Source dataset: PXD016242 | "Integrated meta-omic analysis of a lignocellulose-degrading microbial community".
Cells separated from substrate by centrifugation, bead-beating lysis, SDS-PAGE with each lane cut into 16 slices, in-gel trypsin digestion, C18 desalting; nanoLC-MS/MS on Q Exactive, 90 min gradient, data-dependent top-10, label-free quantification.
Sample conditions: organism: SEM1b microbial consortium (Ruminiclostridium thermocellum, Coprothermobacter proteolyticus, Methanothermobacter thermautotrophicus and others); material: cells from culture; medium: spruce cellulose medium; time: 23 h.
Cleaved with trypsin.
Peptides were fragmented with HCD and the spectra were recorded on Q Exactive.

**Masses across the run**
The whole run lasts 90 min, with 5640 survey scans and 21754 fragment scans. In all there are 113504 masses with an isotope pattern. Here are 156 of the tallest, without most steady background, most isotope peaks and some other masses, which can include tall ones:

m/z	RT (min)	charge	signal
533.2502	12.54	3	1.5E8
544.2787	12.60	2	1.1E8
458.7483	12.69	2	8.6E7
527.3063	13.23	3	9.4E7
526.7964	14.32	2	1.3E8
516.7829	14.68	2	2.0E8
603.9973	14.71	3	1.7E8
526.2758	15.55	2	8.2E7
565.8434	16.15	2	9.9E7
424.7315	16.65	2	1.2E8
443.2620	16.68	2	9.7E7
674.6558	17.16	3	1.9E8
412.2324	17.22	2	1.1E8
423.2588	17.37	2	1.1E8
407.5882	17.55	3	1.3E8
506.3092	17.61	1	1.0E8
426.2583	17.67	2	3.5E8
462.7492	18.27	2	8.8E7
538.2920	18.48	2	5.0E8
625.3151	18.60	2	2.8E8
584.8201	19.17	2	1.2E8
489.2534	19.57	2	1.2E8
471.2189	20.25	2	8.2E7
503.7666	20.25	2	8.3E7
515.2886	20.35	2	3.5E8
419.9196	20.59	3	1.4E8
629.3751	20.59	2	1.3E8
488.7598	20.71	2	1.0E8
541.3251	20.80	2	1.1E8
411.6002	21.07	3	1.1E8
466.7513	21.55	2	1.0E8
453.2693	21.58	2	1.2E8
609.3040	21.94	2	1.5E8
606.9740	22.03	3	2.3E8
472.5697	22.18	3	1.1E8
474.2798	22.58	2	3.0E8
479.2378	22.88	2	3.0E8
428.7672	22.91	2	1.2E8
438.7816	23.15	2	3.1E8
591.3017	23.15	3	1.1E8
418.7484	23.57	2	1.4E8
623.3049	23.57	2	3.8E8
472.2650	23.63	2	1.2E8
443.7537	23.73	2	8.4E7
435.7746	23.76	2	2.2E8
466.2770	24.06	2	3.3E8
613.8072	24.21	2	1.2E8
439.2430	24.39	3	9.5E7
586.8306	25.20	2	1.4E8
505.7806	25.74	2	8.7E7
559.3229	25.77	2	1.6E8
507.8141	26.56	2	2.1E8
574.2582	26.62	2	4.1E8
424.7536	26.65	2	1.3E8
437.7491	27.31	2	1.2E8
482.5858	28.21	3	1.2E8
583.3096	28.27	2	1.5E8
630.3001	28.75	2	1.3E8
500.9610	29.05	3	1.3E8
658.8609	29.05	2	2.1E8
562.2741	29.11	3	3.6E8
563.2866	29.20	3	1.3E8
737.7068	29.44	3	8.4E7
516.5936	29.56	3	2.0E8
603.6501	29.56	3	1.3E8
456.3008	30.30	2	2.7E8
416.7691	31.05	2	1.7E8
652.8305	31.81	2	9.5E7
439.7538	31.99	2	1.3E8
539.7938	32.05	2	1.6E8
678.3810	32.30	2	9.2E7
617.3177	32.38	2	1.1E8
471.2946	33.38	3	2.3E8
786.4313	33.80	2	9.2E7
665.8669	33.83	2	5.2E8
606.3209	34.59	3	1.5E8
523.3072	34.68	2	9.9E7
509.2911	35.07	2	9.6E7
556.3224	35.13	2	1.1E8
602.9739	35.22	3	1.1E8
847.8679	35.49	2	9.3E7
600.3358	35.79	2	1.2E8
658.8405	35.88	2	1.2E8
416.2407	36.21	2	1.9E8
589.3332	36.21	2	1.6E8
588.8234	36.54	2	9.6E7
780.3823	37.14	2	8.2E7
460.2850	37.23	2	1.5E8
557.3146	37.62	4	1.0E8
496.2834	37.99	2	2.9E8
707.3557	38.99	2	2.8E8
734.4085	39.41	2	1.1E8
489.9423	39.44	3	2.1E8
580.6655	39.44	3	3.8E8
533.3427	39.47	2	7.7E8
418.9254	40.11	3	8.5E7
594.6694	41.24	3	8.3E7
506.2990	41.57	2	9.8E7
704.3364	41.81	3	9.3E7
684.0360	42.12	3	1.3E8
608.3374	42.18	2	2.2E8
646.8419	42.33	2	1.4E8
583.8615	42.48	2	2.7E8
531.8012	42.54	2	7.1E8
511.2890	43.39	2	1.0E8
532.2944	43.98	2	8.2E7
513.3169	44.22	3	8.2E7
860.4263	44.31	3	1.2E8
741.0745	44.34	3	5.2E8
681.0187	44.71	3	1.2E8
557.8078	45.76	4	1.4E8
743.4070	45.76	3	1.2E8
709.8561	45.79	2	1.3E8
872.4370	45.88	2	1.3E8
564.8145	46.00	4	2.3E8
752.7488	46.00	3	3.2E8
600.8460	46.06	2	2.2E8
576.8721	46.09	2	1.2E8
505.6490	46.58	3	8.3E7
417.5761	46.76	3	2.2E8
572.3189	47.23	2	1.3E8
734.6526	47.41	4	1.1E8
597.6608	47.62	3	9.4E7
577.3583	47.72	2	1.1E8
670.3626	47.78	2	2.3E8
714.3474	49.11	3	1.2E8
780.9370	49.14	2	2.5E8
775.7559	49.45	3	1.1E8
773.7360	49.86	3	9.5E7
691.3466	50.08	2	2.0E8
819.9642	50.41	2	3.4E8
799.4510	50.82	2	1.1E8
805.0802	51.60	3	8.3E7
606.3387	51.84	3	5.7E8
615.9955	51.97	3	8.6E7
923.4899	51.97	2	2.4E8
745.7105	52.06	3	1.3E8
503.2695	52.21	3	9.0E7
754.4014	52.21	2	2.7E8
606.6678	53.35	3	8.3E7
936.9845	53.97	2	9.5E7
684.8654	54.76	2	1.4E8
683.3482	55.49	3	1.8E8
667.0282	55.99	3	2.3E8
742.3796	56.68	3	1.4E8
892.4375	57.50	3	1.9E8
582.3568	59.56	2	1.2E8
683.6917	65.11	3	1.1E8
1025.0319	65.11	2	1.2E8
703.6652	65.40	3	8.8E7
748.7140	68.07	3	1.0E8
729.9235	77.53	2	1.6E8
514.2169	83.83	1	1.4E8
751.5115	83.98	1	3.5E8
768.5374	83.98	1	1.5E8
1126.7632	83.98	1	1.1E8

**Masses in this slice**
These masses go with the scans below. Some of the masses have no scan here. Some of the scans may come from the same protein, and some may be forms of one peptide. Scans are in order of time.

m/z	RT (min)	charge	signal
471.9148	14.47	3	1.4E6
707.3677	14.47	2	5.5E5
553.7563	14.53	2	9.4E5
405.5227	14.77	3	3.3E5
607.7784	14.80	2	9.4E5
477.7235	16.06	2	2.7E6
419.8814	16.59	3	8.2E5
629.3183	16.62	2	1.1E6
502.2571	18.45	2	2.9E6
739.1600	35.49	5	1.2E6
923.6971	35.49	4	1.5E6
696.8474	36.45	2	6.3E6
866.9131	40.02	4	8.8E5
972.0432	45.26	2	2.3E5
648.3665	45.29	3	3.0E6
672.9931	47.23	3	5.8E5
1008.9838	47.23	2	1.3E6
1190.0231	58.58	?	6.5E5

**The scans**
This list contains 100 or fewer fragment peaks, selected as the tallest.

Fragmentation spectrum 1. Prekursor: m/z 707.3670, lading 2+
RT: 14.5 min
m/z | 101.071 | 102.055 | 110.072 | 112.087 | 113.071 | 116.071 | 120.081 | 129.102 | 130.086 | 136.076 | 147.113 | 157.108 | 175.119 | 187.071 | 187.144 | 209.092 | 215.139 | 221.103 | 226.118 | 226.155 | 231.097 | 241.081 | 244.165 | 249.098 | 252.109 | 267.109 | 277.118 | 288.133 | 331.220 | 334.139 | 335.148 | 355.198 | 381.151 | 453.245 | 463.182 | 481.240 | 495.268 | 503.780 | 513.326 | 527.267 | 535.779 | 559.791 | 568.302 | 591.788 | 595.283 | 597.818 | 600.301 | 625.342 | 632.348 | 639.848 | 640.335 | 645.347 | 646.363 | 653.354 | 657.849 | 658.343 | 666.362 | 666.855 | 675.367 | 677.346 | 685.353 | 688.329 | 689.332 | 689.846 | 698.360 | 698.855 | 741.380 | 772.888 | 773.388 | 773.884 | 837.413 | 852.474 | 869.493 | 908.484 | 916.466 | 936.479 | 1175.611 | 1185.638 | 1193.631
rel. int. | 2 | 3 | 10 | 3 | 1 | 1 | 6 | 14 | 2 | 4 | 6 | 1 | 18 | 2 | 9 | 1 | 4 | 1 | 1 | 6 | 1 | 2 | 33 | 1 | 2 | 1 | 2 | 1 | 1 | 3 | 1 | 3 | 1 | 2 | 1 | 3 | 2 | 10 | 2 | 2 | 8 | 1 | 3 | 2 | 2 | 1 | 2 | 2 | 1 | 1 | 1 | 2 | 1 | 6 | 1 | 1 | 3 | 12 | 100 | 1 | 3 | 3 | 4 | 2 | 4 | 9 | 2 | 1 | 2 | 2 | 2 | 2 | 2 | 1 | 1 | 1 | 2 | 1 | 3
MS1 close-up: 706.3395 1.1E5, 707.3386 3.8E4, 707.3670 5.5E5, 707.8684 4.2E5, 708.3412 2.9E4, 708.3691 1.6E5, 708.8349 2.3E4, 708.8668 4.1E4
Likeliest peptide: TLEHNLEVM(ox)RR
How sure: near certain, 99%
Peak assignments:
- 175.119: y1
- 331.220: y2
- 535.779: y8(2+)
- 600.301: y9(2+)
- 215.139: b2
- 481.240: b4
- 595.283: b5
- 837.413: b7
- 936.479: b8
- 157.108: y1-H2O
- 513.326: y4-CH4SO
- 689.332: y5-NH3
- 869.493: y7-CH4SO
- 916.466: y7-NH3
- 503.780: y8-CH4SO(2+)
- 527.267: y8-NH3(2+)
- 568.302: y9-CH4SO(2+)
- 591.788: y9-NH3(2+)
- 1175.611: b10-CH4SO
- 187.144: a2
- 453.245: a4
- 908.484: a8
- 675.367: prec-CH4SO(2+)
- 698.360: prec-H2O(2+)
- 698.855: prec-NH3(2+)
- 381.151: int. EHN
- 102.055: E immonium
- 110.072: H immonium
- 112.087: R-NH3 immonium

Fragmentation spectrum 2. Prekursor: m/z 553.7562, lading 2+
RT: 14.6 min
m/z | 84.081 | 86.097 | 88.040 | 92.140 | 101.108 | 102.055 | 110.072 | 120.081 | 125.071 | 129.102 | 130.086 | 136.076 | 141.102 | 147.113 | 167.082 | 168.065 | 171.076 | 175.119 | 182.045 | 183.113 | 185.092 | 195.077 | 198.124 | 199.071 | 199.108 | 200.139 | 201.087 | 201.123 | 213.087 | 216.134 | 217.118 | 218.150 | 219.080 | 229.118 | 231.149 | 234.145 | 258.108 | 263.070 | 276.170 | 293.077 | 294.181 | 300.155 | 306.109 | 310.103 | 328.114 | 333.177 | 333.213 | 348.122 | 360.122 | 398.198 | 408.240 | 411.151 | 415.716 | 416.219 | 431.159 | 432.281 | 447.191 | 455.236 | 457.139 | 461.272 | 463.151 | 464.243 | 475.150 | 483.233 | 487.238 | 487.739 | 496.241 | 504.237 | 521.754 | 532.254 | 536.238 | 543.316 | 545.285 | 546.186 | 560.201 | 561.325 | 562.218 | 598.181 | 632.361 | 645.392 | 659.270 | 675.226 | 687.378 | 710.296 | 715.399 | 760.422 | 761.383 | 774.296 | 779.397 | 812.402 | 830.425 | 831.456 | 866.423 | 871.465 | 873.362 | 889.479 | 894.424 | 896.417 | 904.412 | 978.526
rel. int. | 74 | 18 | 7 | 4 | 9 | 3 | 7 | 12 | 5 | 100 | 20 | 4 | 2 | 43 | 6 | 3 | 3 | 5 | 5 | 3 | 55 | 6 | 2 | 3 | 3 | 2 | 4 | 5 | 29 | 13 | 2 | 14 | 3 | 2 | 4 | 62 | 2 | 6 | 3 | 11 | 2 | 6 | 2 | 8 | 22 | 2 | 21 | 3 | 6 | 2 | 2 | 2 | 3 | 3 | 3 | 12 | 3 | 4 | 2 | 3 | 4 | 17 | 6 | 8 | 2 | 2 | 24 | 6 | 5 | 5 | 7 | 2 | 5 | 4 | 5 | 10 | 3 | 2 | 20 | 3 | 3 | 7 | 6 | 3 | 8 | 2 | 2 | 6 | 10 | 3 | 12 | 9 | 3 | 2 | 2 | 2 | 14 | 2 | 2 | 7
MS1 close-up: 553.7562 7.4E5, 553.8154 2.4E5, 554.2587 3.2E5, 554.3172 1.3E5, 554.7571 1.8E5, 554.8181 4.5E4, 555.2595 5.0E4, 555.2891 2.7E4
Likeliest peptide: DPDM(ox)AEVVSK
How sure: near certain, 99%
Peak assignments:
- 147.113: y1
- 234.145: y2
- 333.213: y3
- 432.281: y4
- 561.325: y5
- 632.361: y6
- 779.397: y7
- 894.424: y8
- 496.241: y9(2+)
- 213.087: b2
- 328.114: b3
- 475.150: b4
- 546.186: b5
- 675.226: b6
- 774.296: b7
- 873.362: b8
- 129.102: y1-H2O
- 130.086: y1-NH3
- 216.134: y2-H2O
- 217.118: y2-NH3
- 543.316: y5-H2O
- 715.399: y7-CH4SO
- 761.383: y7-H2O
- 830.425: y8-CH4SO
- 464.243: y9-CH4SO(2+)
- 487.238: y9-H2O(2+)
- 195.077: b2-H2O
- 310.103: b3-H2O
- 411.151: b4-CH4SO
- 457.139: b4-H2O
- 710.296: b7-CH4SO
- 88.040: a1
- 185.092: a2
- 521.754: prec-CH4SO(2+)
- 201.087: int. AE
- 201.123: int. EV-CO
- 219.080: int. M(ox)A
- 229.118: int. EV
- 263.070: int. DM(ox)
- 300.155: int. AEV
- 348.122: int. M(ox)AE
- 360.122: int. PDM(ox)
- 431.159: int. PDM(ox)A
- 447.191: int. M(ox)AEV
- 463.151: int. DM(ox)AE
- 560.201: int. PDM(ox)AE
- 659.270: int. PDM(ox)AEV
- 84.081: K-NH3 immonium
- 101.108: K immonium
- 102.055: E immonium
- 487.739: y9-H2O(2+) M+1

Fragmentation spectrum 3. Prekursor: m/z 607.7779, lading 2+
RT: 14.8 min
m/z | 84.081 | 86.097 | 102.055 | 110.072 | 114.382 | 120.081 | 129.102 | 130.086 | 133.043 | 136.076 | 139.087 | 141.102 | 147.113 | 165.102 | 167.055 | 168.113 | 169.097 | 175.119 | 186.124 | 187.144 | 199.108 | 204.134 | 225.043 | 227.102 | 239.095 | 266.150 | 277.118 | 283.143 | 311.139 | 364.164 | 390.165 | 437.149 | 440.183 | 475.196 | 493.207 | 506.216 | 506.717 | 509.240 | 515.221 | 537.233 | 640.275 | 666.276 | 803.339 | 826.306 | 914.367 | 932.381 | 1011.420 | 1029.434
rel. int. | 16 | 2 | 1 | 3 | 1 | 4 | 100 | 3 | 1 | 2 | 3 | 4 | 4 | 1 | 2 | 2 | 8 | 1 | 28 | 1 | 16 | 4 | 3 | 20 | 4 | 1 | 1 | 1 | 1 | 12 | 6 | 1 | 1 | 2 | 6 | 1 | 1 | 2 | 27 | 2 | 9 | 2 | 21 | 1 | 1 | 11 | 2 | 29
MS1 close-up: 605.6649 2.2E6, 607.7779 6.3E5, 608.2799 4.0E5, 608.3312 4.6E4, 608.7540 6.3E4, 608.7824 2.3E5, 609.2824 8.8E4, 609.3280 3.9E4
Likeliest peptide: GKPEYFEC(cam)GK
How sure: very likely, 90%
Peak assignments:
- 147.113: y1
- 204.134: y2
- 364.164: y3
- 493.207: y4
- 640.275: y5
- 803.339: y6
- 932.381: y7
- 1029.434: y8
- 515.221: y8(2+)
- 186.124: b2
- 1011.420: b8
- 506.216: b8(2+)
- 129.102: y1-H2O
- 130.086: y1-NH3
- 475.196: y4-H2O
- 914.367: y7-H2O
- 168.113: b2-H2O
- 169.097: b2-NH3
- 266.150: b3-NH3
- 199.108: int. PE-CO
- 227.102: int. PE
- 277.118: int. FE
- 283.143: int. YF-CO
- 311.139: int. YF
- 390.165: int. PEY
- 437.149: int. FEC(cam)
- 440.183: int. EYF
- 537.233: int. PEYF
- 666.276: int. PEYFE
- 826.306: int. PEYFEC(cam)
- 84.081: K-NH3 immonium
- 102.055: E immonium
- 120.081: F immonium
- 133.043: C(cam) immonium
- 136.076: Y immonium
- 506.717: b8(2+) M+1

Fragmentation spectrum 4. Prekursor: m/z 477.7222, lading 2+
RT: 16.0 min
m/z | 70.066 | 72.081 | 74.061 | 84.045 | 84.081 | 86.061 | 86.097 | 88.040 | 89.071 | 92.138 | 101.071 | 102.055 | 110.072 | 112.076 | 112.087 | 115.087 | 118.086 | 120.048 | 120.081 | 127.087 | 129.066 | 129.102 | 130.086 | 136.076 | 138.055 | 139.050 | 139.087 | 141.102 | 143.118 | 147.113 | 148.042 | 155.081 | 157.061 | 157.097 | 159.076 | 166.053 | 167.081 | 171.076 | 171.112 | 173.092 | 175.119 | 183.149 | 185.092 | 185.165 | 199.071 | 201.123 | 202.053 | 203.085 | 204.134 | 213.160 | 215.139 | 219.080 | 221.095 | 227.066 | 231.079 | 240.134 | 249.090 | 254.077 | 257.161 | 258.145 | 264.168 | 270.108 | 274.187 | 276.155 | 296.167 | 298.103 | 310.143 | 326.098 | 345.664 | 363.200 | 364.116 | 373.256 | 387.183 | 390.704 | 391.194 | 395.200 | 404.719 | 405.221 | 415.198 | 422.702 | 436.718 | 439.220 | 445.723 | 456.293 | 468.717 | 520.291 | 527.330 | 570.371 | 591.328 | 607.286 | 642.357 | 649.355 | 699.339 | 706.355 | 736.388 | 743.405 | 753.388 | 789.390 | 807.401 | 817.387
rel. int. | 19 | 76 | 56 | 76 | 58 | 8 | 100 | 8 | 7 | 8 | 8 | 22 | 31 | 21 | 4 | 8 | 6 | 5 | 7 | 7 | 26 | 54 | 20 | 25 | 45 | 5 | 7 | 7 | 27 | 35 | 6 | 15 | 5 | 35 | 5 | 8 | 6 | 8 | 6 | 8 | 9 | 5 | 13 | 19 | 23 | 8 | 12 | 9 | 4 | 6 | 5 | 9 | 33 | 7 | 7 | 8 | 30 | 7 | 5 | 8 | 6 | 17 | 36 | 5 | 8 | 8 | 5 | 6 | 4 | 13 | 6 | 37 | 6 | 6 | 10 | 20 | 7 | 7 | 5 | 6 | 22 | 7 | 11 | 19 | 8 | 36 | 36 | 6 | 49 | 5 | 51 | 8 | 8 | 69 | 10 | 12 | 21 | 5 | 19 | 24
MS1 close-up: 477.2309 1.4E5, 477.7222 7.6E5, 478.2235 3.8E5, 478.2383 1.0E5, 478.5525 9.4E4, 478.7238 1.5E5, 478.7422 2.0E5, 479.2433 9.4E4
Likeliest peptide: M(ox)TDAM(ox)VRV
How sure: near certain, 99%
Peak assignments:
- 118.086: y1
- 274.187: y2
- 373.256: y3
- 520.291: y4
- 591.328: y5
- 296.167: y5(2+)
- 706.355: y6
- 807.401: y7
- 249.090: b2
- 364.116: b3
- 257.161: y2-NH3
- 456.293: y4-CH4SO
- 527.330: y5-CH4SO
- 264.168: y5-CH4SO(2+)
- 642.357: y6-CH4SO
- 743.405: y7-CH4SO
- 789.390: y7-H2O
- 395.200: y7-H2O(2+)
- 185.092: b2-CH4SO
- 231.079: b2-H2O
- 120.048: a1
- 221.095: a2
- 445.723: prec-CH4SO(2+)
- 468.717: prec-H2O(2+)
- 72.081: V immonium
- 74.061: T immonium
- 88.040: D immonium
- 112.087: R-NH3 immonium

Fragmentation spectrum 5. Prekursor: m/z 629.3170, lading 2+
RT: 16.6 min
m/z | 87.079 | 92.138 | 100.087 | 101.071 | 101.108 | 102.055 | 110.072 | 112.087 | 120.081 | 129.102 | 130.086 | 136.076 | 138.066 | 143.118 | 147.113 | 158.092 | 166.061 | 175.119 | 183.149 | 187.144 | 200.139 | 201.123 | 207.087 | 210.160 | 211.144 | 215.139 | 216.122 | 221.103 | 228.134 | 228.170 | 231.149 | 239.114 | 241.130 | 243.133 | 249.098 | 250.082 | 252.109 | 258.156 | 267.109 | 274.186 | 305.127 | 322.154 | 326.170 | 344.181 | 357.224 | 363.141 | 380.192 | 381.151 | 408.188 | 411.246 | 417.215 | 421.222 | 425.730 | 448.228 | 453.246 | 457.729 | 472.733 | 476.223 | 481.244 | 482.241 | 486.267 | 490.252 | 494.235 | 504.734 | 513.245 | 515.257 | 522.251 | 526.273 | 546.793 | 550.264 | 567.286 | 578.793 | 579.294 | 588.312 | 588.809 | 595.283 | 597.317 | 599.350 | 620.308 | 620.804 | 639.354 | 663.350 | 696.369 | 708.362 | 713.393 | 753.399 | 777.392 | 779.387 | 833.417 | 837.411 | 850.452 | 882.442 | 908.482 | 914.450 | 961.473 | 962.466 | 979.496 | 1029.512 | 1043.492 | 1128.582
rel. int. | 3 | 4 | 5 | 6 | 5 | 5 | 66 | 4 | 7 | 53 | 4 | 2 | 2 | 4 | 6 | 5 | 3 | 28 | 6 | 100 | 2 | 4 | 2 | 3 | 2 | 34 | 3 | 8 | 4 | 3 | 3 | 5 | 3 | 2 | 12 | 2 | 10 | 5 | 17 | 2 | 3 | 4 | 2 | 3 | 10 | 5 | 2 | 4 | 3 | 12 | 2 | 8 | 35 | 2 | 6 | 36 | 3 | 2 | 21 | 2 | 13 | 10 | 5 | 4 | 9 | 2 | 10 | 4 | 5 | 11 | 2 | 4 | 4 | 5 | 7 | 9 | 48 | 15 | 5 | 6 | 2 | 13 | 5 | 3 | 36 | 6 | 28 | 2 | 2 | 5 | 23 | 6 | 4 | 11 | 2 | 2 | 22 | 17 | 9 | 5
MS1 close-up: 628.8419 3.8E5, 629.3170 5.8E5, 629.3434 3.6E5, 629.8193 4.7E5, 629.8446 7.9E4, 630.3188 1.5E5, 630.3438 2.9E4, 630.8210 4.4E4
Against scan 1, this peptide measures about 156.10 Da lighter. Shared peaks include scan 1's b2, b4, b5, b7 and y1. Shifted by that mass, divided by the ion's charge: that scan's y8(2+) to 457.729 (y7(2+) here), y9(2+) to 522.251 (y8(2+) here).
Likeliest peptide: TLEHNLEVM(ox)R
How sure: near certain, 99%
Peak assignments:
- 175.119: y1
- 322.154: y2
- 421.222: y3
- 550.264: y4
- 663.350: y5
- 777.392: y6
- 914.450: y7
- 457.729: y7(2+)
- 1043.492: y8
- 522.251: y8(2+)
- 578.793: y9(2+)
- 215.139: b2
- 344.181: b3
- 481.244: b4
- 595.283: b5
- 708.362: b6
- 837.411: b7
- 158.092: y1-NH3
- 258.156: y2-CH4SO
- 305.127: y2-NH3
- 357.224: y3-CH4SO
- 486.267: y4-CH4SO
- 599.350: y5-CH4SO
- 713.393: y6-CH4SO
- 380.192: y6-H2O(2+)
- 850.452: y7-CH4SO
- 425.730: y7-CH4SO(2+)
- 979.496: y8-CH4SO
- 490.252: y8-CH4SO(2+)
- 513.245: y8-H2O(2+)
- 546.793: y9-CH4SO(2+)
- 326.170: b3-H2O
- 187.144: a2
- 453.246: a4
- 567.286: a5
- 597.317: prec-CH4SO(2+)
- 620.308: prec-H2O(2+)
- 620.804: prec-NH3(2+)
- 200.139: int. NL-CO
- 228.134: int. NL
- 239.114: int. EH-CO
- 243.133: int. LE
- 249.098: int. EH-H2O
- 252.109: int. HN
- 267.109: int. EH
- 363.141: int. EHN-H2O
- 381.151: int. EHN
- 494.235: int. LEHN
- 102.055: E immonium
- 110.072: H immonium
- 112.087: R-NH3 immonium
- 579.294: y9(2+) M+1
Probably co-isolated: KIFDNIDHVR [z=2] - y2 274.186, y3 411.246, y4 526.273, y5 639.354, y6 753.399, y9 1128.582

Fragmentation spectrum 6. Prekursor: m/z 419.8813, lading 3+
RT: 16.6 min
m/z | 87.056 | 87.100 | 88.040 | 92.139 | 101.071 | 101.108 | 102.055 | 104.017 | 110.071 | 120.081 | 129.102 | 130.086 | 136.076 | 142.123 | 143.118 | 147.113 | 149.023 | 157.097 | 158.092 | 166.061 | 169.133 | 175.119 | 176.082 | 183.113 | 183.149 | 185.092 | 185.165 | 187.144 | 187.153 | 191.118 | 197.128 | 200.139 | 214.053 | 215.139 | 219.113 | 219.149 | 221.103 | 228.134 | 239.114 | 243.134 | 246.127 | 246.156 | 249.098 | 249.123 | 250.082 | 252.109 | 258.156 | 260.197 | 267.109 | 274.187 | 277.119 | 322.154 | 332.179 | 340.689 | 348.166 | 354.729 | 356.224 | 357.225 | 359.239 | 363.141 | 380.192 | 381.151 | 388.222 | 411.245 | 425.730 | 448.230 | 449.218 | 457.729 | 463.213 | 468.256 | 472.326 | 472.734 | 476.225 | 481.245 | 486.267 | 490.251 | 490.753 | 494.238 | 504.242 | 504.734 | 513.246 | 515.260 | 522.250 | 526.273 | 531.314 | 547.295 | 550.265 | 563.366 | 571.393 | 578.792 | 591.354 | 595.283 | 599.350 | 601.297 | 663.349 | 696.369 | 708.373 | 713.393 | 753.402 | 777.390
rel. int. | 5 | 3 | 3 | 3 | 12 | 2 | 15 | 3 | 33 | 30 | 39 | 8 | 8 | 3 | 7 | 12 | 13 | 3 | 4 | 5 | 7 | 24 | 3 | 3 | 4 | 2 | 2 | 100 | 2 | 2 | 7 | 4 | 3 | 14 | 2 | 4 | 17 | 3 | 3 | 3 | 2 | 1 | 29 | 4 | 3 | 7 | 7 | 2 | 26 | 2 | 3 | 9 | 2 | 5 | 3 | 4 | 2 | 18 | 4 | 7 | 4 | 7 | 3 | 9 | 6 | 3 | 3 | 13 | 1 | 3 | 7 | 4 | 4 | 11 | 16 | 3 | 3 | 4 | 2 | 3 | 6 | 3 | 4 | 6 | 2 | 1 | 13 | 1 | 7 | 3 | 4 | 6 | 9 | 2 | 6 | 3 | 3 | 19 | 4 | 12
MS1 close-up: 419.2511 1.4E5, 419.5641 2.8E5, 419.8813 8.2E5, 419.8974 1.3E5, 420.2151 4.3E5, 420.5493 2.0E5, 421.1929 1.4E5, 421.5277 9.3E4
Same neutral mass as scan 5, in a different charge state and at about the same time. Shared peaks include scan 5's y1, y2, y4, y5, y6, y7(2+), y8(2+) and y9(2+).
Likeliest peptide: TLEHNLEVM(ox)R
How sure: near certain, 99%
Peak assignments:
- 175.119: y1
- 322.154: y2
- 550.265: y4
- 663.349: y5
- 332.179: y5(2+)
- 777.390: y6
- 457.729: y7(2+)
- 522.250: y8(2+)
- 578.792: y9(2+)
- 215.139: b2
- 481.245: b4
- 595.283: b5
- 708.373: b6
- 158.092: y1-NH3
- 258.156: y2-CH4SO
- 357.225: y3-CH4SO
- 486.267: y4-CH4SO
- 599.350: y5-CH4SO
- 713.393: y6-CH4SO
- 380.192: y6-H2O(2+)
- 425.730: y7-CH4SO(2+)
- 449.218: y7-NH3(2+)
- 490.251: y8-CH4SO(2+)
- 513.246: y8-H2O(2+)
- 197.128: b2-H2O
- 187.144: a2
- 363.141: int. EHN-H2O
- 381.151: int. EHN
- 494.238: int. LEHN
- 87.056: N immonium
- 102.055: E immonium
- 110.071: H immonium

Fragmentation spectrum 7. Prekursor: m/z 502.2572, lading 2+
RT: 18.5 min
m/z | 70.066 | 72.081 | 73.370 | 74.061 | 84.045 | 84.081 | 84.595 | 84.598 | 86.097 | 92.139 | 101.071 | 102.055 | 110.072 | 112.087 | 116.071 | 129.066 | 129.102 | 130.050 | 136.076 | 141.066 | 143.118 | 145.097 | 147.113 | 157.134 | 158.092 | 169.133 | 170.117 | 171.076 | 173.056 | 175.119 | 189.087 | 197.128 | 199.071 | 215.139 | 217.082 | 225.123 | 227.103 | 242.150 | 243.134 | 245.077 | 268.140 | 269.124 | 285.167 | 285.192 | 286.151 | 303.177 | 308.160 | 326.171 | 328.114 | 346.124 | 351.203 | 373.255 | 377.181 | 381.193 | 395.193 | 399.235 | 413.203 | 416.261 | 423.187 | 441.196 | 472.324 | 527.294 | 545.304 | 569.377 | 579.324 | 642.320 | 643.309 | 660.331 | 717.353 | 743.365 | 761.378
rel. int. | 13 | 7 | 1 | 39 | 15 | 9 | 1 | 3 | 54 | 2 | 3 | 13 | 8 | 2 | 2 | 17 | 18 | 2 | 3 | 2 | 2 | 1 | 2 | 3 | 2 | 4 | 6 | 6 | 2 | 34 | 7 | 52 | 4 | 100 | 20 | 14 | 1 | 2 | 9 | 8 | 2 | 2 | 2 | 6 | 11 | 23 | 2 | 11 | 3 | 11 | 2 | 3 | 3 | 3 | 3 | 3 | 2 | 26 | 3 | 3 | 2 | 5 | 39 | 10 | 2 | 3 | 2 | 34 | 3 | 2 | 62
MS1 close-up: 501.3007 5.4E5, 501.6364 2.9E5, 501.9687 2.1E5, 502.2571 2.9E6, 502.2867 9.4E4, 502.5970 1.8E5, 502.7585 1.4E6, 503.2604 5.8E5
Likeliest peptide: EITDEIQR
How sure: near certain, 99%
Peak assignments:
- 175.119: y1
- 303.177: y2
- 416.261: y3
- 545.304: y4
- 660.331: y5
- 761.378: y6
- 381.193: y6(2+)
- 243.134: b2
- 158.092: y1-NH3
- 285.167: y2-H2O
- 286.151: y2-NH3
- 399.235: y3-NH3
- 527.294: y4-H2O
- 642.320: y5-H2O
- 643.309: y5-NH3
- 743.365: y6-H2O
- 225.123: b2-H2O
- 326.171: b3-H2O
- 441.196: b4-H2O
- 102.055: a1
- 215.139: a2
- 189.087: int. TD-CO
- 199.071: int. TD-H2O
- 217.082: int. TD
- 242.150: int. IQ
- 245.077: int. DE
- 328.114: int. TDE-H2O
- 346.124: int. TDE
- 74.061: T immonium
- 84.045: E-H2O immonium
- 86.097: L/I immonium
- 101.071: Q immonium
- 112.087: R-NH3 immonium
Probably co-isolated: LGLHSAPEKPVVVR [z=3] - y3 373.255, y4 472.324, y5 569.377, b6 579.324

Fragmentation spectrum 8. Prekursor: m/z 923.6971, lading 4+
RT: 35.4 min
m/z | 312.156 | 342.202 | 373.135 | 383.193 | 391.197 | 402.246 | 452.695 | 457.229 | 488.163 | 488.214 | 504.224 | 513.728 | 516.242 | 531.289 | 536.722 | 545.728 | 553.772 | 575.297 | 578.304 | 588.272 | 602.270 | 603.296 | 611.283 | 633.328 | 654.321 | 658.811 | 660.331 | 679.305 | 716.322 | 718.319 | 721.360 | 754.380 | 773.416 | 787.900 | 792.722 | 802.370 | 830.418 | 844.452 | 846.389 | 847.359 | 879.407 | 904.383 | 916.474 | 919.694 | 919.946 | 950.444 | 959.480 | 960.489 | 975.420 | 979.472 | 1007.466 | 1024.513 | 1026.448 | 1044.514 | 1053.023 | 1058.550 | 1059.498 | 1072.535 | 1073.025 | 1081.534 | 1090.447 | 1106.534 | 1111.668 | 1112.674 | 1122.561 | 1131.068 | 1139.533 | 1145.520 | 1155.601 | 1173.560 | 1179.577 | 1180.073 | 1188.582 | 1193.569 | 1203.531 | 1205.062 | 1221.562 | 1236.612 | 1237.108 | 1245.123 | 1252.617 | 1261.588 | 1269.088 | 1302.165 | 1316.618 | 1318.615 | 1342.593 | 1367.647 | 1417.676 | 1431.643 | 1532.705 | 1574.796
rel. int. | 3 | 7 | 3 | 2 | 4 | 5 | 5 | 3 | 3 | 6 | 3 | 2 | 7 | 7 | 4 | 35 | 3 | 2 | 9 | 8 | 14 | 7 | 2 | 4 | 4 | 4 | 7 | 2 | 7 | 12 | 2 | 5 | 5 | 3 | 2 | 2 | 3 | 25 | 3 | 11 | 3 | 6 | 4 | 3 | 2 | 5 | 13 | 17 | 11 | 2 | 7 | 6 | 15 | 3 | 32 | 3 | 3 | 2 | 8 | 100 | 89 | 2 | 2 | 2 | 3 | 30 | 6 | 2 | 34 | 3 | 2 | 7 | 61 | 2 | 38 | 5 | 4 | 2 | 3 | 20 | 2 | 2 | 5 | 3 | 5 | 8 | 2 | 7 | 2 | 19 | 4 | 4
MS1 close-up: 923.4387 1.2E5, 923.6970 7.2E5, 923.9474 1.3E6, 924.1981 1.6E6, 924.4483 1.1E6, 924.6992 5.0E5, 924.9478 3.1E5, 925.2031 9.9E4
Likeliest peptide: AREM(ox)VDEGADIIDVGGESTRPGHQPVDALEEINR
How sure: near certain, 99%
Peak assignments:
- 402.246: y3
- 531.289: y4
- 660.331: y5
- 773.416: y6
- 844.452: y7
- 959.480: y8
- 1058.550: y9
- 1155.601: y10
- 578.304: y10(2+)
- 1574.796: y14
- 787.900: y14(2+)
- 916.474: y16(2+)
- 1024.513: y18(2+)
- 1053.023: y19(2+)
- 1081.534: y20(2+)
- 721.360: y20(3+)
- 1131.068: y21(2+)
- 754.380: y21(3+)
- 1188.582: y22(2+)
- 792.722: y22(3+)
- 1245.123: y23(2+)
- 830.418: y23(3+)
- 504.224: b4
- 603.296: b5
- 718.319: b6
- 847.359: b7
- 904.383: b8
- 452.695: b8(2+)
- 975.420: b9
- 488.214: b9(2+)
- 1090.447: b10
- 545.728: b10(2+)
- 1203.531: b11
- 602.270: b11(2+)
- 1316.618: b12
- 658.811: b12(2+)
- 1431.643: b13
- 716.322: b13(2+)
- 1059.498: b20(2+)
- 1205.062: b23(2+)
- 1269.088: b24(2+)
- 846.389: b24(3+)
- 633.328: y11-H2O(2+)
- 1044.514: y19-NH3(2+)
- 1072.535: y20-H2O(2+)
- 1073.025: y20-NH3(2+)
- 1122.561: y21-NH3(2+)
- 1179.577: y22-H2O(2+)
- 1180.073: y22-NH3(2+)
- 1236.612: y23-NH3(2+)
- 654.321: b6-CH4SO
- 1026.448: b10-CH4SO
- 536.722: b10-H2O(2+)
- 1139.533: b11-CH4SO
- 1252.617: b12-CH4SO
- 1367.647: b13-CH4SO
- 575.297: a5
- 312.156: int. PVD
- 342.202: int. DII
- 373.135: int. DEGA
- 383.193: int. PVDA
- 457.229: int. DIID
- 1237.108: y23-NH3(2+) M+1

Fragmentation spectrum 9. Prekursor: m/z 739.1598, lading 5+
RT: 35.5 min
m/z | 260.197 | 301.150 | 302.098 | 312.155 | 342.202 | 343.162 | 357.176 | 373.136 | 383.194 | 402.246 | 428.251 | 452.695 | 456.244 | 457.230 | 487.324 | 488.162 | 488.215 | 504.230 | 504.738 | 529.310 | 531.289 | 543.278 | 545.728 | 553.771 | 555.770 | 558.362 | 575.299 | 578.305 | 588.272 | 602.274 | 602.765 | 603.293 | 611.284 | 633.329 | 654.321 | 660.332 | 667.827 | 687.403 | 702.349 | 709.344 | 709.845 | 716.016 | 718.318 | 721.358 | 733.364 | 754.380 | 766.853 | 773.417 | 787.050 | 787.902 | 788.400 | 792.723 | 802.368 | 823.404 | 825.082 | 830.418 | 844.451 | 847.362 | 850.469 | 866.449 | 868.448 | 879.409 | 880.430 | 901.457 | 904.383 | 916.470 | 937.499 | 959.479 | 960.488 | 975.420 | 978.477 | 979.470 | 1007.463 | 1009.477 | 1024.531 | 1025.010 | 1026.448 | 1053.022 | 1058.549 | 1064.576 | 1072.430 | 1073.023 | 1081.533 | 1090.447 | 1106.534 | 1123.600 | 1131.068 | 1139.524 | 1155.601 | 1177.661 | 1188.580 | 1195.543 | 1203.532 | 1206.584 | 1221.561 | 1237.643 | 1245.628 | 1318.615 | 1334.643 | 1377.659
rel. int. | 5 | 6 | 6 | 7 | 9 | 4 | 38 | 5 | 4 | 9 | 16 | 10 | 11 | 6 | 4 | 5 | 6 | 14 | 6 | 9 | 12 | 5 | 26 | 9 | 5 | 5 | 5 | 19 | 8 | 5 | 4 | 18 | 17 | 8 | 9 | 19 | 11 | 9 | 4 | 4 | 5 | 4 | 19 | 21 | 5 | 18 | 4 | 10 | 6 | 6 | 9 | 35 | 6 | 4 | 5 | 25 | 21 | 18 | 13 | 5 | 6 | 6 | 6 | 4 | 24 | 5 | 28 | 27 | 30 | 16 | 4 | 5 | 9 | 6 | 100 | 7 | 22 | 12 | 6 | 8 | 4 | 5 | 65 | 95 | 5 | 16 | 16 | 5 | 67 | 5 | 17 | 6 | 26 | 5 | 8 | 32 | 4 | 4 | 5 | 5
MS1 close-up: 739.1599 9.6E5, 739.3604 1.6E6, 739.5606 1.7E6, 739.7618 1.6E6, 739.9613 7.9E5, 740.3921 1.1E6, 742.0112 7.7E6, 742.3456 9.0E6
The same neutral mass as scan 8, at another charge and at about the same time. Recurring here: that scan's y19(2+), y20(2+), y20(3+), y21(2+), y21(3+), y22(2+), y22(3+) and y23(3+).
Likeliest peptide: AREM(ox)VDEGADIIDVGGESTRPGHQPVDALEEINR
How sure: near certain, 99%
Peak assignments:
- 402.246: y3
- 531.289: y4
- 660.332: y5
- 773.417: y6
- 844.451: y7
- 959.479: y8
- 1058.549: y9
- 1155.601: y10
- 578.305: y10(2+)
- 787.902: y14(2+)
- 916.470: y16(2+)
- 1053.022: y19(2+)
- 702.349: y19(3+)
- 1081.533: y20(2+)
- 721.358: y20(3+)
- 1131.068: y21(2+)
- 754.380: y21(3+)
- 1188.580: y22(2+)
- 792.723: y22(3+)
- 830.418: y23(3+)
- 603.293: b5
- 718.318: b6
- 847.362: b7
- 904.383: b8
- 452.695: b8(2+)
- 975.420: b9
- 488.215: b9(2+)
- 1090.447: b10
- 545.728: b10(2+)
- 1203.532: b11
- 602.274: b11(2+)
- 633.329: y11-H2O(2+)
- 1073.023: y20-NH3(2+)
- 654.321: b6-CH4SO
- 1026.448: b10-CH4SO
- 1072.430: b10-H2O
- 575.299: a5
- 302.098: int. DEG
- 312.155: int. PVD
- 342.202: int. DII
- 343.162: int. VGGE
- 357.176: int. EIN
- 373.136: int. DEGA
- 383.194: int. PVDA
- 457.230: int. DIID
- 788.400: y14(2+) M+1
- 960.488: y8 M+1
Probably co-isolated: VALGEEFGM(ox)PIGSR [z=2] - y5 529.310, y7 733.364, y8 880.430, y9 1009.477, y11 1195.543

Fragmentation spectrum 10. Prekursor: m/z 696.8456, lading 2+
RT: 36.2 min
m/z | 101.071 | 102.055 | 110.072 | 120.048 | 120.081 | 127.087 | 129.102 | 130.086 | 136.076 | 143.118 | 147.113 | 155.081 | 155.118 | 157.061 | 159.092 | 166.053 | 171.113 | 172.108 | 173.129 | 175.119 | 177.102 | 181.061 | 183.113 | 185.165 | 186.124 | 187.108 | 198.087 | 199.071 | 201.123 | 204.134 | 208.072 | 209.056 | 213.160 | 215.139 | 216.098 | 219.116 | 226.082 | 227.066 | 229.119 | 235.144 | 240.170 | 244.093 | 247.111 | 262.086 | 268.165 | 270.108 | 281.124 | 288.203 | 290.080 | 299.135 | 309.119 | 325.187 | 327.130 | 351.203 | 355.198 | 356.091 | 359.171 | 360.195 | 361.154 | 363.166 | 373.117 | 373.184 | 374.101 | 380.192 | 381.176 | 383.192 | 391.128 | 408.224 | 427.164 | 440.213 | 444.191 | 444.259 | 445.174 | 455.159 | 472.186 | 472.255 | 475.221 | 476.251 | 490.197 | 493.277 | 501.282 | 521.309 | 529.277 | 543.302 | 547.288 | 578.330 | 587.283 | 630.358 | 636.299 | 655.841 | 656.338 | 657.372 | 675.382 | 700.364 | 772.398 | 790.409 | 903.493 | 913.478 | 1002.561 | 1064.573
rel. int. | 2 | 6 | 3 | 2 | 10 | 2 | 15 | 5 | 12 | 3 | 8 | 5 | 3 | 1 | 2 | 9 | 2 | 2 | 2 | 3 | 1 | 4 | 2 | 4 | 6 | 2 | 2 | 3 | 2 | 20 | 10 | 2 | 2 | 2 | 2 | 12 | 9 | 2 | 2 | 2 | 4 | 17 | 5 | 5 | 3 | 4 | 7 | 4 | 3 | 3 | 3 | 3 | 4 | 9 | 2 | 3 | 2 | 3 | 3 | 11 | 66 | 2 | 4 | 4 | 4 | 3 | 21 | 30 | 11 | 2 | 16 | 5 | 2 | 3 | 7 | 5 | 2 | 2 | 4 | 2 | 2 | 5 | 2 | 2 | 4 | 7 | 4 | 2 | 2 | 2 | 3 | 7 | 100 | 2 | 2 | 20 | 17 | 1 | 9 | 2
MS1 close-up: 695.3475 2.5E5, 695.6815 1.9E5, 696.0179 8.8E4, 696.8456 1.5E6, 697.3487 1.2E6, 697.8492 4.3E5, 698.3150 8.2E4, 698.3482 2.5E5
Likeliest peptide: ENM(ox)VIDPGIGFGK
How sure: near certain, 99%
Peak assignments:
- 147.113: y1
- 204.134: y2
- 351.203: y3
- 408.224: y4
- 521.309: y5
- 578.330: y6
- 675.382: y7
- 790.409: y8
- 903.493: y9
- 1002.561: y10
- 244.093: b2
- 391.128: b3
- 490.197: b4
- 129.102: y1-H2O
- 130.086: y1-NH3
- 186.124: y2-H2O
- 187.108: y2-NH3
- 772.398: y8-H2O
- 226.082: b2-H2O
- 227.066: b2-NH3
- 327.130: b3-CH4SO
- 373.117: b3-H2O
- 374.101: b3-NH3
- 472.186: b4-H2O
- 102.055: a1
- 216.098: a2
- 127.087: int. PG-CO
- 143.118: int. GI-CO
- 155.081: int. PG
- 171.113: int. GI
- 185.165: int. VI-CO
- 201.123: int. ID-CO
- 213.160: int. VI
- 219.116: int. M(ox)V-CO
- 229.119: int. ID
- 247.111: int. M(ox)V
- 262.086: int. NM(ox)
- 268.165: int. PGI
- 270.108: int. DPG
- 325.187: int. PGIG
- 360.195: int. M(ox)VI
- 361.154: int. NM(ox)V
- 383.192: int. IDPG
- 472.255: int. PGIGF
- 475.221: int. M(ox)VID
- 529.277: int. PGIGFG
- 120.081: F immonium

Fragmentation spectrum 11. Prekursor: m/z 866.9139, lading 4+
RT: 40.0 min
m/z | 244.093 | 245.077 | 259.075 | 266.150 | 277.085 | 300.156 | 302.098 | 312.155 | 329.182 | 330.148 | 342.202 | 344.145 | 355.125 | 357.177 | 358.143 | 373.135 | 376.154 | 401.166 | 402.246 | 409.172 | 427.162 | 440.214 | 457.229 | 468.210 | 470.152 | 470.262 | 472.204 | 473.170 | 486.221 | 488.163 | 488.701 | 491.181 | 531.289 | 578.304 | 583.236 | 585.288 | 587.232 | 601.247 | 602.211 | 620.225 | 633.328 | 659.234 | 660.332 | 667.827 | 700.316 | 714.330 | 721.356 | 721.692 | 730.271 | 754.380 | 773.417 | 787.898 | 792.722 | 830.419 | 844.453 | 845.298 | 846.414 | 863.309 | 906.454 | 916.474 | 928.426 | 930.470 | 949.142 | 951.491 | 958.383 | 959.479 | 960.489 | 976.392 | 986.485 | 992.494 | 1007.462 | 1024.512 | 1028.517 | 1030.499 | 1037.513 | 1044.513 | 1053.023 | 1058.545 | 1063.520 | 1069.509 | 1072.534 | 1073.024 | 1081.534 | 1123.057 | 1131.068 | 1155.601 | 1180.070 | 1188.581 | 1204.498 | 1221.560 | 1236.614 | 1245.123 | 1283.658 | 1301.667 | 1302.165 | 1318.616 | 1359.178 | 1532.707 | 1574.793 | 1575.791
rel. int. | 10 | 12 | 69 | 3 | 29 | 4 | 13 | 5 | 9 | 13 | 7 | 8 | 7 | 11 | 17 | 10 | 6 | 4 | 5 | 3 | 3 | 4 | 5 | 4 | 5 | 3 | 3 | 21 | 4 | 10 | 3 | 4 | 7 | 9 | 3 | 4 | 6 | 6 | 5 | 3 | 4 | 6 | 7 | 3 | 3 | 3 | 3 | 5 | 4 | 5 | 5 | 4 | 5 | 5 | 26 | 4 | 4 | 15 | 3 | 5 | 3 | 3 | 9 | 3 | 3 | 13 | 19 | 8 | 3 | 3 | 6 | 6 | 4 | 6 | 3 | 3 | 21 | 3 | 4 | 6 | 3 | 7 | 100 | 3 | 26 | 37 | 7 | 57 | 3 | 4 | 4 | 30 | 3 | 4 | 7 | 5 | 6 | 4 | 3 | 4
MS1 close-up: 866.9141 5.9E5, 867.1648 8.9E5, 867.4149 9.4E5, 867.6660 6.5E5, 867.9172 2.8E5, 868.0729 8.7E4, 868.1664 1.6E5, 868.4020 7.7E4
Relative to scan 8, the neutral mass is about 227.13 Da lighter. Recurring here: scan 8's y20(2+), y20(3+), y21(2+), y21(3+), y22(2+), y22(3+), y23(2+) and y23(3+). Shifted by that mass: that scan's b4 to 277.085 (b2 here), b5 to 376.154 (b3 here), b6 to 491.181 (b4 here), b7 to 620.225 (b5 here), b10 to 863.309 (b8 here).
Likeliest peptide: EM(ox)VDEGADIIDVGGESTRPGHQPVDALEEINR
How sure: near certain, 99%
Peak assignments:
- 402.246: y3
- 531.289: y4
- 266.150: y4(2+)
- 660.332: y5
- 773.417: y6
- 844.453: y7
- 959.479: y8
- 1058.545: y9
- 1155.601: y10
- 578.304: y10(2+)
- 1283.658: y11
- 1574.793: y14
- 787.898: y14(2+)
- 916.474: y16(2+)
- 1024.512: y18(2+)
- 1053.023: y19(2+)
- 1081.534: y20(2+)
- 721.356: y20(3+)
- 1131.068: y21(2+)
- 754.380: y21(3+)
- 1188.581: y22(2+)
- 792.722: y22(3+)
- 1245.123: y23(2+)
- 830.419: y23(3+)
- 1301.667: y24(2+)
- 1359.178: y25(2+)
- 906.454: y25(3+)
- 949.142: y27(3+)
- 1030.499: y29(3+)
- 1063.520: y30(3+)
- 277.085: b2
- 376.154: b3
- 491.181: b4
- 620.225: b5
- 863.309: b8
- 976.392: b9
- 1204.498: b11
- 633.328: y11-H2O(2+)
- 1044.513: y19-NH3(2+)
- 1072.534: y20-H2O(2+)
- 1073.024: y20-NH3(2+)
- 1180.070: y22-NH3(2+)
- 1236.614: y23-NH3(2+)
- 259.075: b2-H2O
- 312.155: b3-CH4SO
- 358.143: b3-H2O
- 473.170: b4-H2O
- 602.211: b5-H2O
- 659.234: b6-H2O
- 730.271: b7-H2O
- 845.298: b8-H2O
- 958.383: b9-H2O
- 244.093: int. GAD
- 245.077: int. DE
- 300.156: int. ADI
- 302.098: int. DEG
- 342.202: int. DII
- 344.145: int. VDE
- 357.177: int. EIN
- 373.135: int. DEGA
- 401.166: int. VDEG
- 440.214: int. QPVD
- 457.229: int. DIID
- 486.221: int. EEIN
- 721.692: y20(3+) M+1
- 1302.165: y24(2+) M+1
- 1575.791: y14 M+1

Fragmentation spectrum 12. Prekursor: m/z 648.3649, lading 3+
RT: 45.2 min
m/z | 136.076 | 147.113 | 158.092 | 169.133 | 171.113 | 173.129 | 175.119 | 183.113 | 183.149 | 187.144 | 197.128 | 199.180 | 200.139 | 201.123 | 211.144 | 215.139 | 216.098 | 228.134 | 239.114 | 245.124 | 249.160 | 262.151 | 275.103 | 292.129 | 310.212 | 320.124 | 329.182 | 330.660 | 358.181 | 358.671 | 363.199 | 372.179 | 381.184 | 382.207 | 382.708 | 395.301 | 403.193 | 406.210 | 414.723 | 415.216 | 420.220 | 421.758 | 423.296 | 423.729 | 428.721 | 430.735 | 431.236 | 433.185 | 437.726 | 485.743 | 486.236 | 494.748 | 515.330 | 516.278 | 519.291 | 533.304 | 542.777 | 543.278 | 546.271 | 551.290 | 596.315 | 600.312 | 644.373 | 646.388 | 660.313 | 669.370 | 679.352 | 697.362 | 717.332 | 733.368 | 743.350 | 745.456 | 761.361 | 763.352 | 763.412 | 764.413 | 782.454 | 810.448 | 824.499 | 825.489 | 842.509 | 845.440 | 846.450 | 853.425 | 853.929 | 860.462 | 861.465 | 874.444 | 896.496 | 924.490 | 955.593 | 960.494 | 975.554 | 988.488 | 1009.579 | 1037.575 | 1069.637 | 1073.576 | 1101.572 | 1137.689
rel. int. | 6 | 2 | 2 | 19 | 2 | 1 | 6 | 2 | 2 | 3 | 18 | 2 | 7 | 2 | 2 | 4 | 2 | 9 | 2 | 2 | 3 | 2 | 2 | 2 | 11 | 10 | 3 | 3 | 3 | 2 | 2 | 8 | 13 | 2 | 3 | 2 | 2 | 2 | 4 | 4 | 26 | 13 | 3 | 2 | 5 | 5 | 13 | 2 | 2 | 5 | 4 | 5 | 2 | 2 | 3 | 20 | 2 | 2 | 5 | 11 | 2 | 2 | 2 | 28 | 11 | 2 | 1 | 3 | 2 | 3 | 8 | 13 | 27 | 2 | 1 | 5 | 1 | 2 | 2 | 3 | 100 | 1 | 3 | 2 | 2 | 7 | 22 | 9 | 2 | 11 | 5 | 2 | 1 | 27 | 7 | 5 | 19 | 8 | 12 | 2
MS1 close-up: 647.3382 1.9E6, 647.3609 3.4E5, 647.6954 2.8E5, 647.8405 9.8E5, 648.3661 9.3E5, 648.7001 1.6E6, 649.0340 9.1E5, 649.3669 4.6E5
Likeliest peptide: M(ox)RELNTLNLPVLLGTSR
How sure: near certain, 99%
Peak assignments:
- 175.119: y1
- 262.151: y2
- 363.199: y3
- 420.220: y4
- 533.304: y5
- 646.388: y6
- 745.456: y7
- 842.509: y8
- 421.758: y8(2+)
- 955.593: y9
- 1069.637: y10
- 433.185: b3
- 546.271: b4
- 660.313: b5
- 330.660: b5(2+)
- 761.361: b6
- 381.184: b6(2+)
- 874.444: b7
- 437.726: b7(2+)
- 988.488: b8
- 494.748: b8(2+)
- 1101.572: b9
- 551.290: b9(2+)
- 158.092: y1-NH3
- 245.124: y2-NH3
- 403.193: y4-NH3
- 516.278: y5-NH3
- 824.499: y8-H2O
- 825.489: y8-NH3
- 596.315: b5-CH4SO
- 697.362: b6-CH4SO
- 743.350: b6-H2O
- 372.179: b6-H2O(2+)
- 810.448: b7-CH4SO
- 428.721: b7-H2O(2+)
- 924.490: b8-CH4SO
- 485.743: b8-H2O(2+)
- 486.236: b8-NH3(2+)
- 1037.575: b9-CH4SO
- 542.777: b9-NH3(2+)
- 733.368: a6
- 846.450: a7
- 960.494: a8
- 1073.576: a9
- 169.133: int. PV-CO
- 171.113: int. LG
- 183.149: int. LP-CO
- 187.144: int. TL-CO
- 197.128: int. PV
- 200.139: int. LN-CO
- 211.144: int. LP
- 215.139: int. TL
- 216.098: int. NT
- 228.134: int. LN
- 310.212: int. LPV
- 329.182: int. LNT
- 423.296: int. LPVL
- 543.278: b9-NH3(2+) M+1

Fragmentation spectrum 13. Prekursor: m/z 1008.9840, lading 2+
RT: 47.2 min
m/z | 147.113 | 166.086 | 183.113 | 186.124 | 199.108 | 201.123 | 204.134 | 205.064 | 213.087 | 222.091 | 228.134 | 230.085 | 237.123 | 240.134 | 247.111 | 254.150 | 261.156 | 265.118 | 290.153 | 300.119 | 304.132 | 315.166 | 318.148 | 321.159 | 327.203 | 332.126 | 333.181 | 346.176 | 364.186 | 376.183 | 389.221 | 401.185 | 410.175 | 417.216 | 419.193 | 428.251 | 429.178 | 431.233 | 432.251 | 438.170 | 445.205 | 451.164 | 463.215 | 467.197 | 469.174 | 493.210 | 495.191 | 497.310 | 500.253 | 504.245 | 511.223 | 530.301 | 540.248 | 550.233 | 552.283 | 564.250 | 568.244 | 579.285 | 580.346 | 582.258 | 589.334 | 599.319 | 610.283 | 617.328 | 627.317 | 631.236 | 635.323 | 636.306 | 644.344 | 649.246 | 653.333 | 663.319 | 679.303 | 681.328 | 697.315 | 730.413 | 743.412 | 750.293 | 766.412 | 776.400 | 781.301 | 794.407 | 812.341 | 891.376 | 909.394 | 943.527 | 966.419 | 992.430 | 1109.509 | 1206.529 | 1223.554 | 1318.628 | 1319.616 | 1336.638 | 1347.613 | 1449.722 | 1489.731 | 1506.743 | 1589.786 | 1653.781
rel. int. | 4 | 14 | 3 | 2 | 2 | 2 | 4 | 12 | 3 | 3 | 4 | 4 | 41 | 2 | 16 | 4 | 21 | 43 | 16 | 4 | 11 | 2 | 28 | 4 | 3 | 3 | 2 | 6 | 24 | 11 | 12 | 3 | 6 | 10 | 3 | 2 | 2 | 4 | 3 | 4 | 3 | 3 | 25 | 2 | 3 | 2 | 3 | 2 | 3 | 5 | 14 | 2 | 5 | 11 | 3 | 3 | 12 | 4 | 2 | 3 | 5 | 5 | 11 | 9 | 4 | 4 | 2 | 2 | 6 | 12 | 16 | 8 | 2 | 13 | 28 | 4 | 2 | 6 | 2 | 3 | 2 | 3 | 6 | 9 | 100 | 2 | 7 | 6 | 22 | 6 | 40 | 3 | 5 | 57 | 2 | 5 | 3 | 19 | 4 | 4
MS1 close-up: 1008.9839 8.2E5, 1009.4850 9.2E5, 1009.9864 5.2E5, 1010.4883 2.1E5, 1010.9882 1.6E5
Likeliest peptide: TYVM(ox)GILNVTPDSFSDGGK
How sure: near certain, 99%
Peak assignments:
- 147.113: y1
- 204.134: y2
- 261.156: y3
- 376.183: y4
- 463.215: y5
- 610.283: y6
- 697.315: y7
- 812.341: y8
- 909.394: y9
- 1109.509: y11
- 1223.554: y12
- 1336.638: y13
- 1449.722: y14
- 1506.743: y15
- 1653.781: y16
- 265.118: b2
- 364.186: b3
- 511.223: b4
- 568.244: b5
- 681.328: b6
- 794.407: b7
- 186.124: y2-H2O
- 445.205: y5-H2O
- 679.303: y7-H2O
- 891.376: y9-H2O
- 992.430: y10-H2O
- 1206.529: y12-NH3
- 1318.628: y13-H2O
- 1319.616: y13-NH3
- 1589.786: y16-CH4SO
- 247.111: b2-H2O
- 346.176: b3-H2O
- 493.210: b4-H2O
- 504.245: b5-CH4SO
- 550.233: b5-H2O
- 617.328: b6-CH4SO
- 663.319: b6-H2O
- 730.413: b7-CH4SO
- 776.400: b7-H2O
- 943.527: b9-CH4SO
- 237.123: a2
- 540.248: a5
- 653.333: a6
- 766.412: a7
- 183.113: int. VT-H2O
- 199.108: int. TP
- 201.123: int. VT
- 205.064: int. M(ox)G
- 213.087: int. PD
- 228.134: int. LN
- 300.119: int. PDS
- 304.132: int. VM(ox)G
- 315.166: int. NVT
- 318.148: int. M(ox)GI
- 327.203: int. LNV
- 410.175: int. YVM(ox)
- 417.216: int. VM(ox)GI
- 428.251: int. LNVT
- 431.233: int. M(ox)GIL
- 467.197: int. YVM(ox)G
- 649.246: int. PDSFSD

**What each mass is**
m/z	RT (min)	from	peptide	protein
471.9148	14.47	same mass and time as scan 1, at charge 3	TLEHNLEVM(ox)RR	Dihydropteroate synthase (A3DIK2)
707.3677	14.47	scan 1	TLEHNLEVM(ox)RR	Dihydropteroate synthase (A3DIK2)
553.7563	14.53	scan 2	DPDM(ox)AEVVSK	Dihydropteroate synthase (A3DIK2)
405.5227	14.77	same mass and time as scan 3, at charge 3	GKPEYFEC(cam)GK	Dihydropteroate synthase (A3DIK2)
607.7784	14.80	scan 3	GKPEYFEC(cam)GK	Dihydropteroate synthase (A3DIK2)
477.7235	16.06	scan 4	M(ox)TDAM(ox)VRV	Dihydropteroate synthase (A3DIK2)
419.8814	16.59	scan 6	TLEHNLEVM(ox)R	Dihydropteroate synthase (A3DIK2)
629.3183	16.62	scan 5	TLEHNLEVM(ox)R	Dihydropteroate synthase (A3DIK2)
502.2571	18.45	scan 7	EITDEIQR	Dihydropteroate synthase (A3DIK2)
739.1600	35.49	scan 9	AREM(ox)VDEGADIIDVGGESTRPGHQPVDALEEINR	Dihydropteroate synthase (A3DIK2)
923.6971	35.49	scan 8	AREM(ox)VDEGADIIDVGGESTRPGHQPVDALEEINR	Dihydropteroate synthase (A3DIK2)
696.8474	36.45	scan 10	ENM(ox)VIDPGIGFGK	Dihydropteroate synthase (A3DIK2)
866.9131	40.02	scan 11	EM(ox)VDEGADIIDVGGESTRPGHQPVDALEEINR	Dihydropteroate synthase (A3DIK2)
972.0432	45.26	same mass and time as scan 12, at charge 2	M(ox)RELNTLNLPVLLGTSR	Dihydropteroate synthase (A3DIK2)
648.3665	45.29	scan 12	M(ox)RELNTLNLPVLLGTSR	Dihydropteroate synthase (A3DIK2)
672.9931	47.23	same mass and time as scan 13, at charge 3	TYVM(ox)GILNVTPDSFSDGGK	Dihydropteroate synthase (A3DIK2)
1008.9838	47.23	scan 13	TYVM(ox)GILNVTPDSFSDGGK	Dihydropteroate synthase (A3DIK2)
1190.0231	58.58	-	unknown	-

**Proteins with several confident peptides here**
- Scans 1, 2, 3, 4, 5, 6, 7, 8, 9, 10, 11, 12 and 13: 11 peptides of Dihydropteroate synthase (Cthe_2581, A3DIK2, Acetivibrio thermocellus). These scans cover residues 106-113, 121-130, 139-157, 168-201, 247-256, 298-338 and 386-393 of its 393 residues.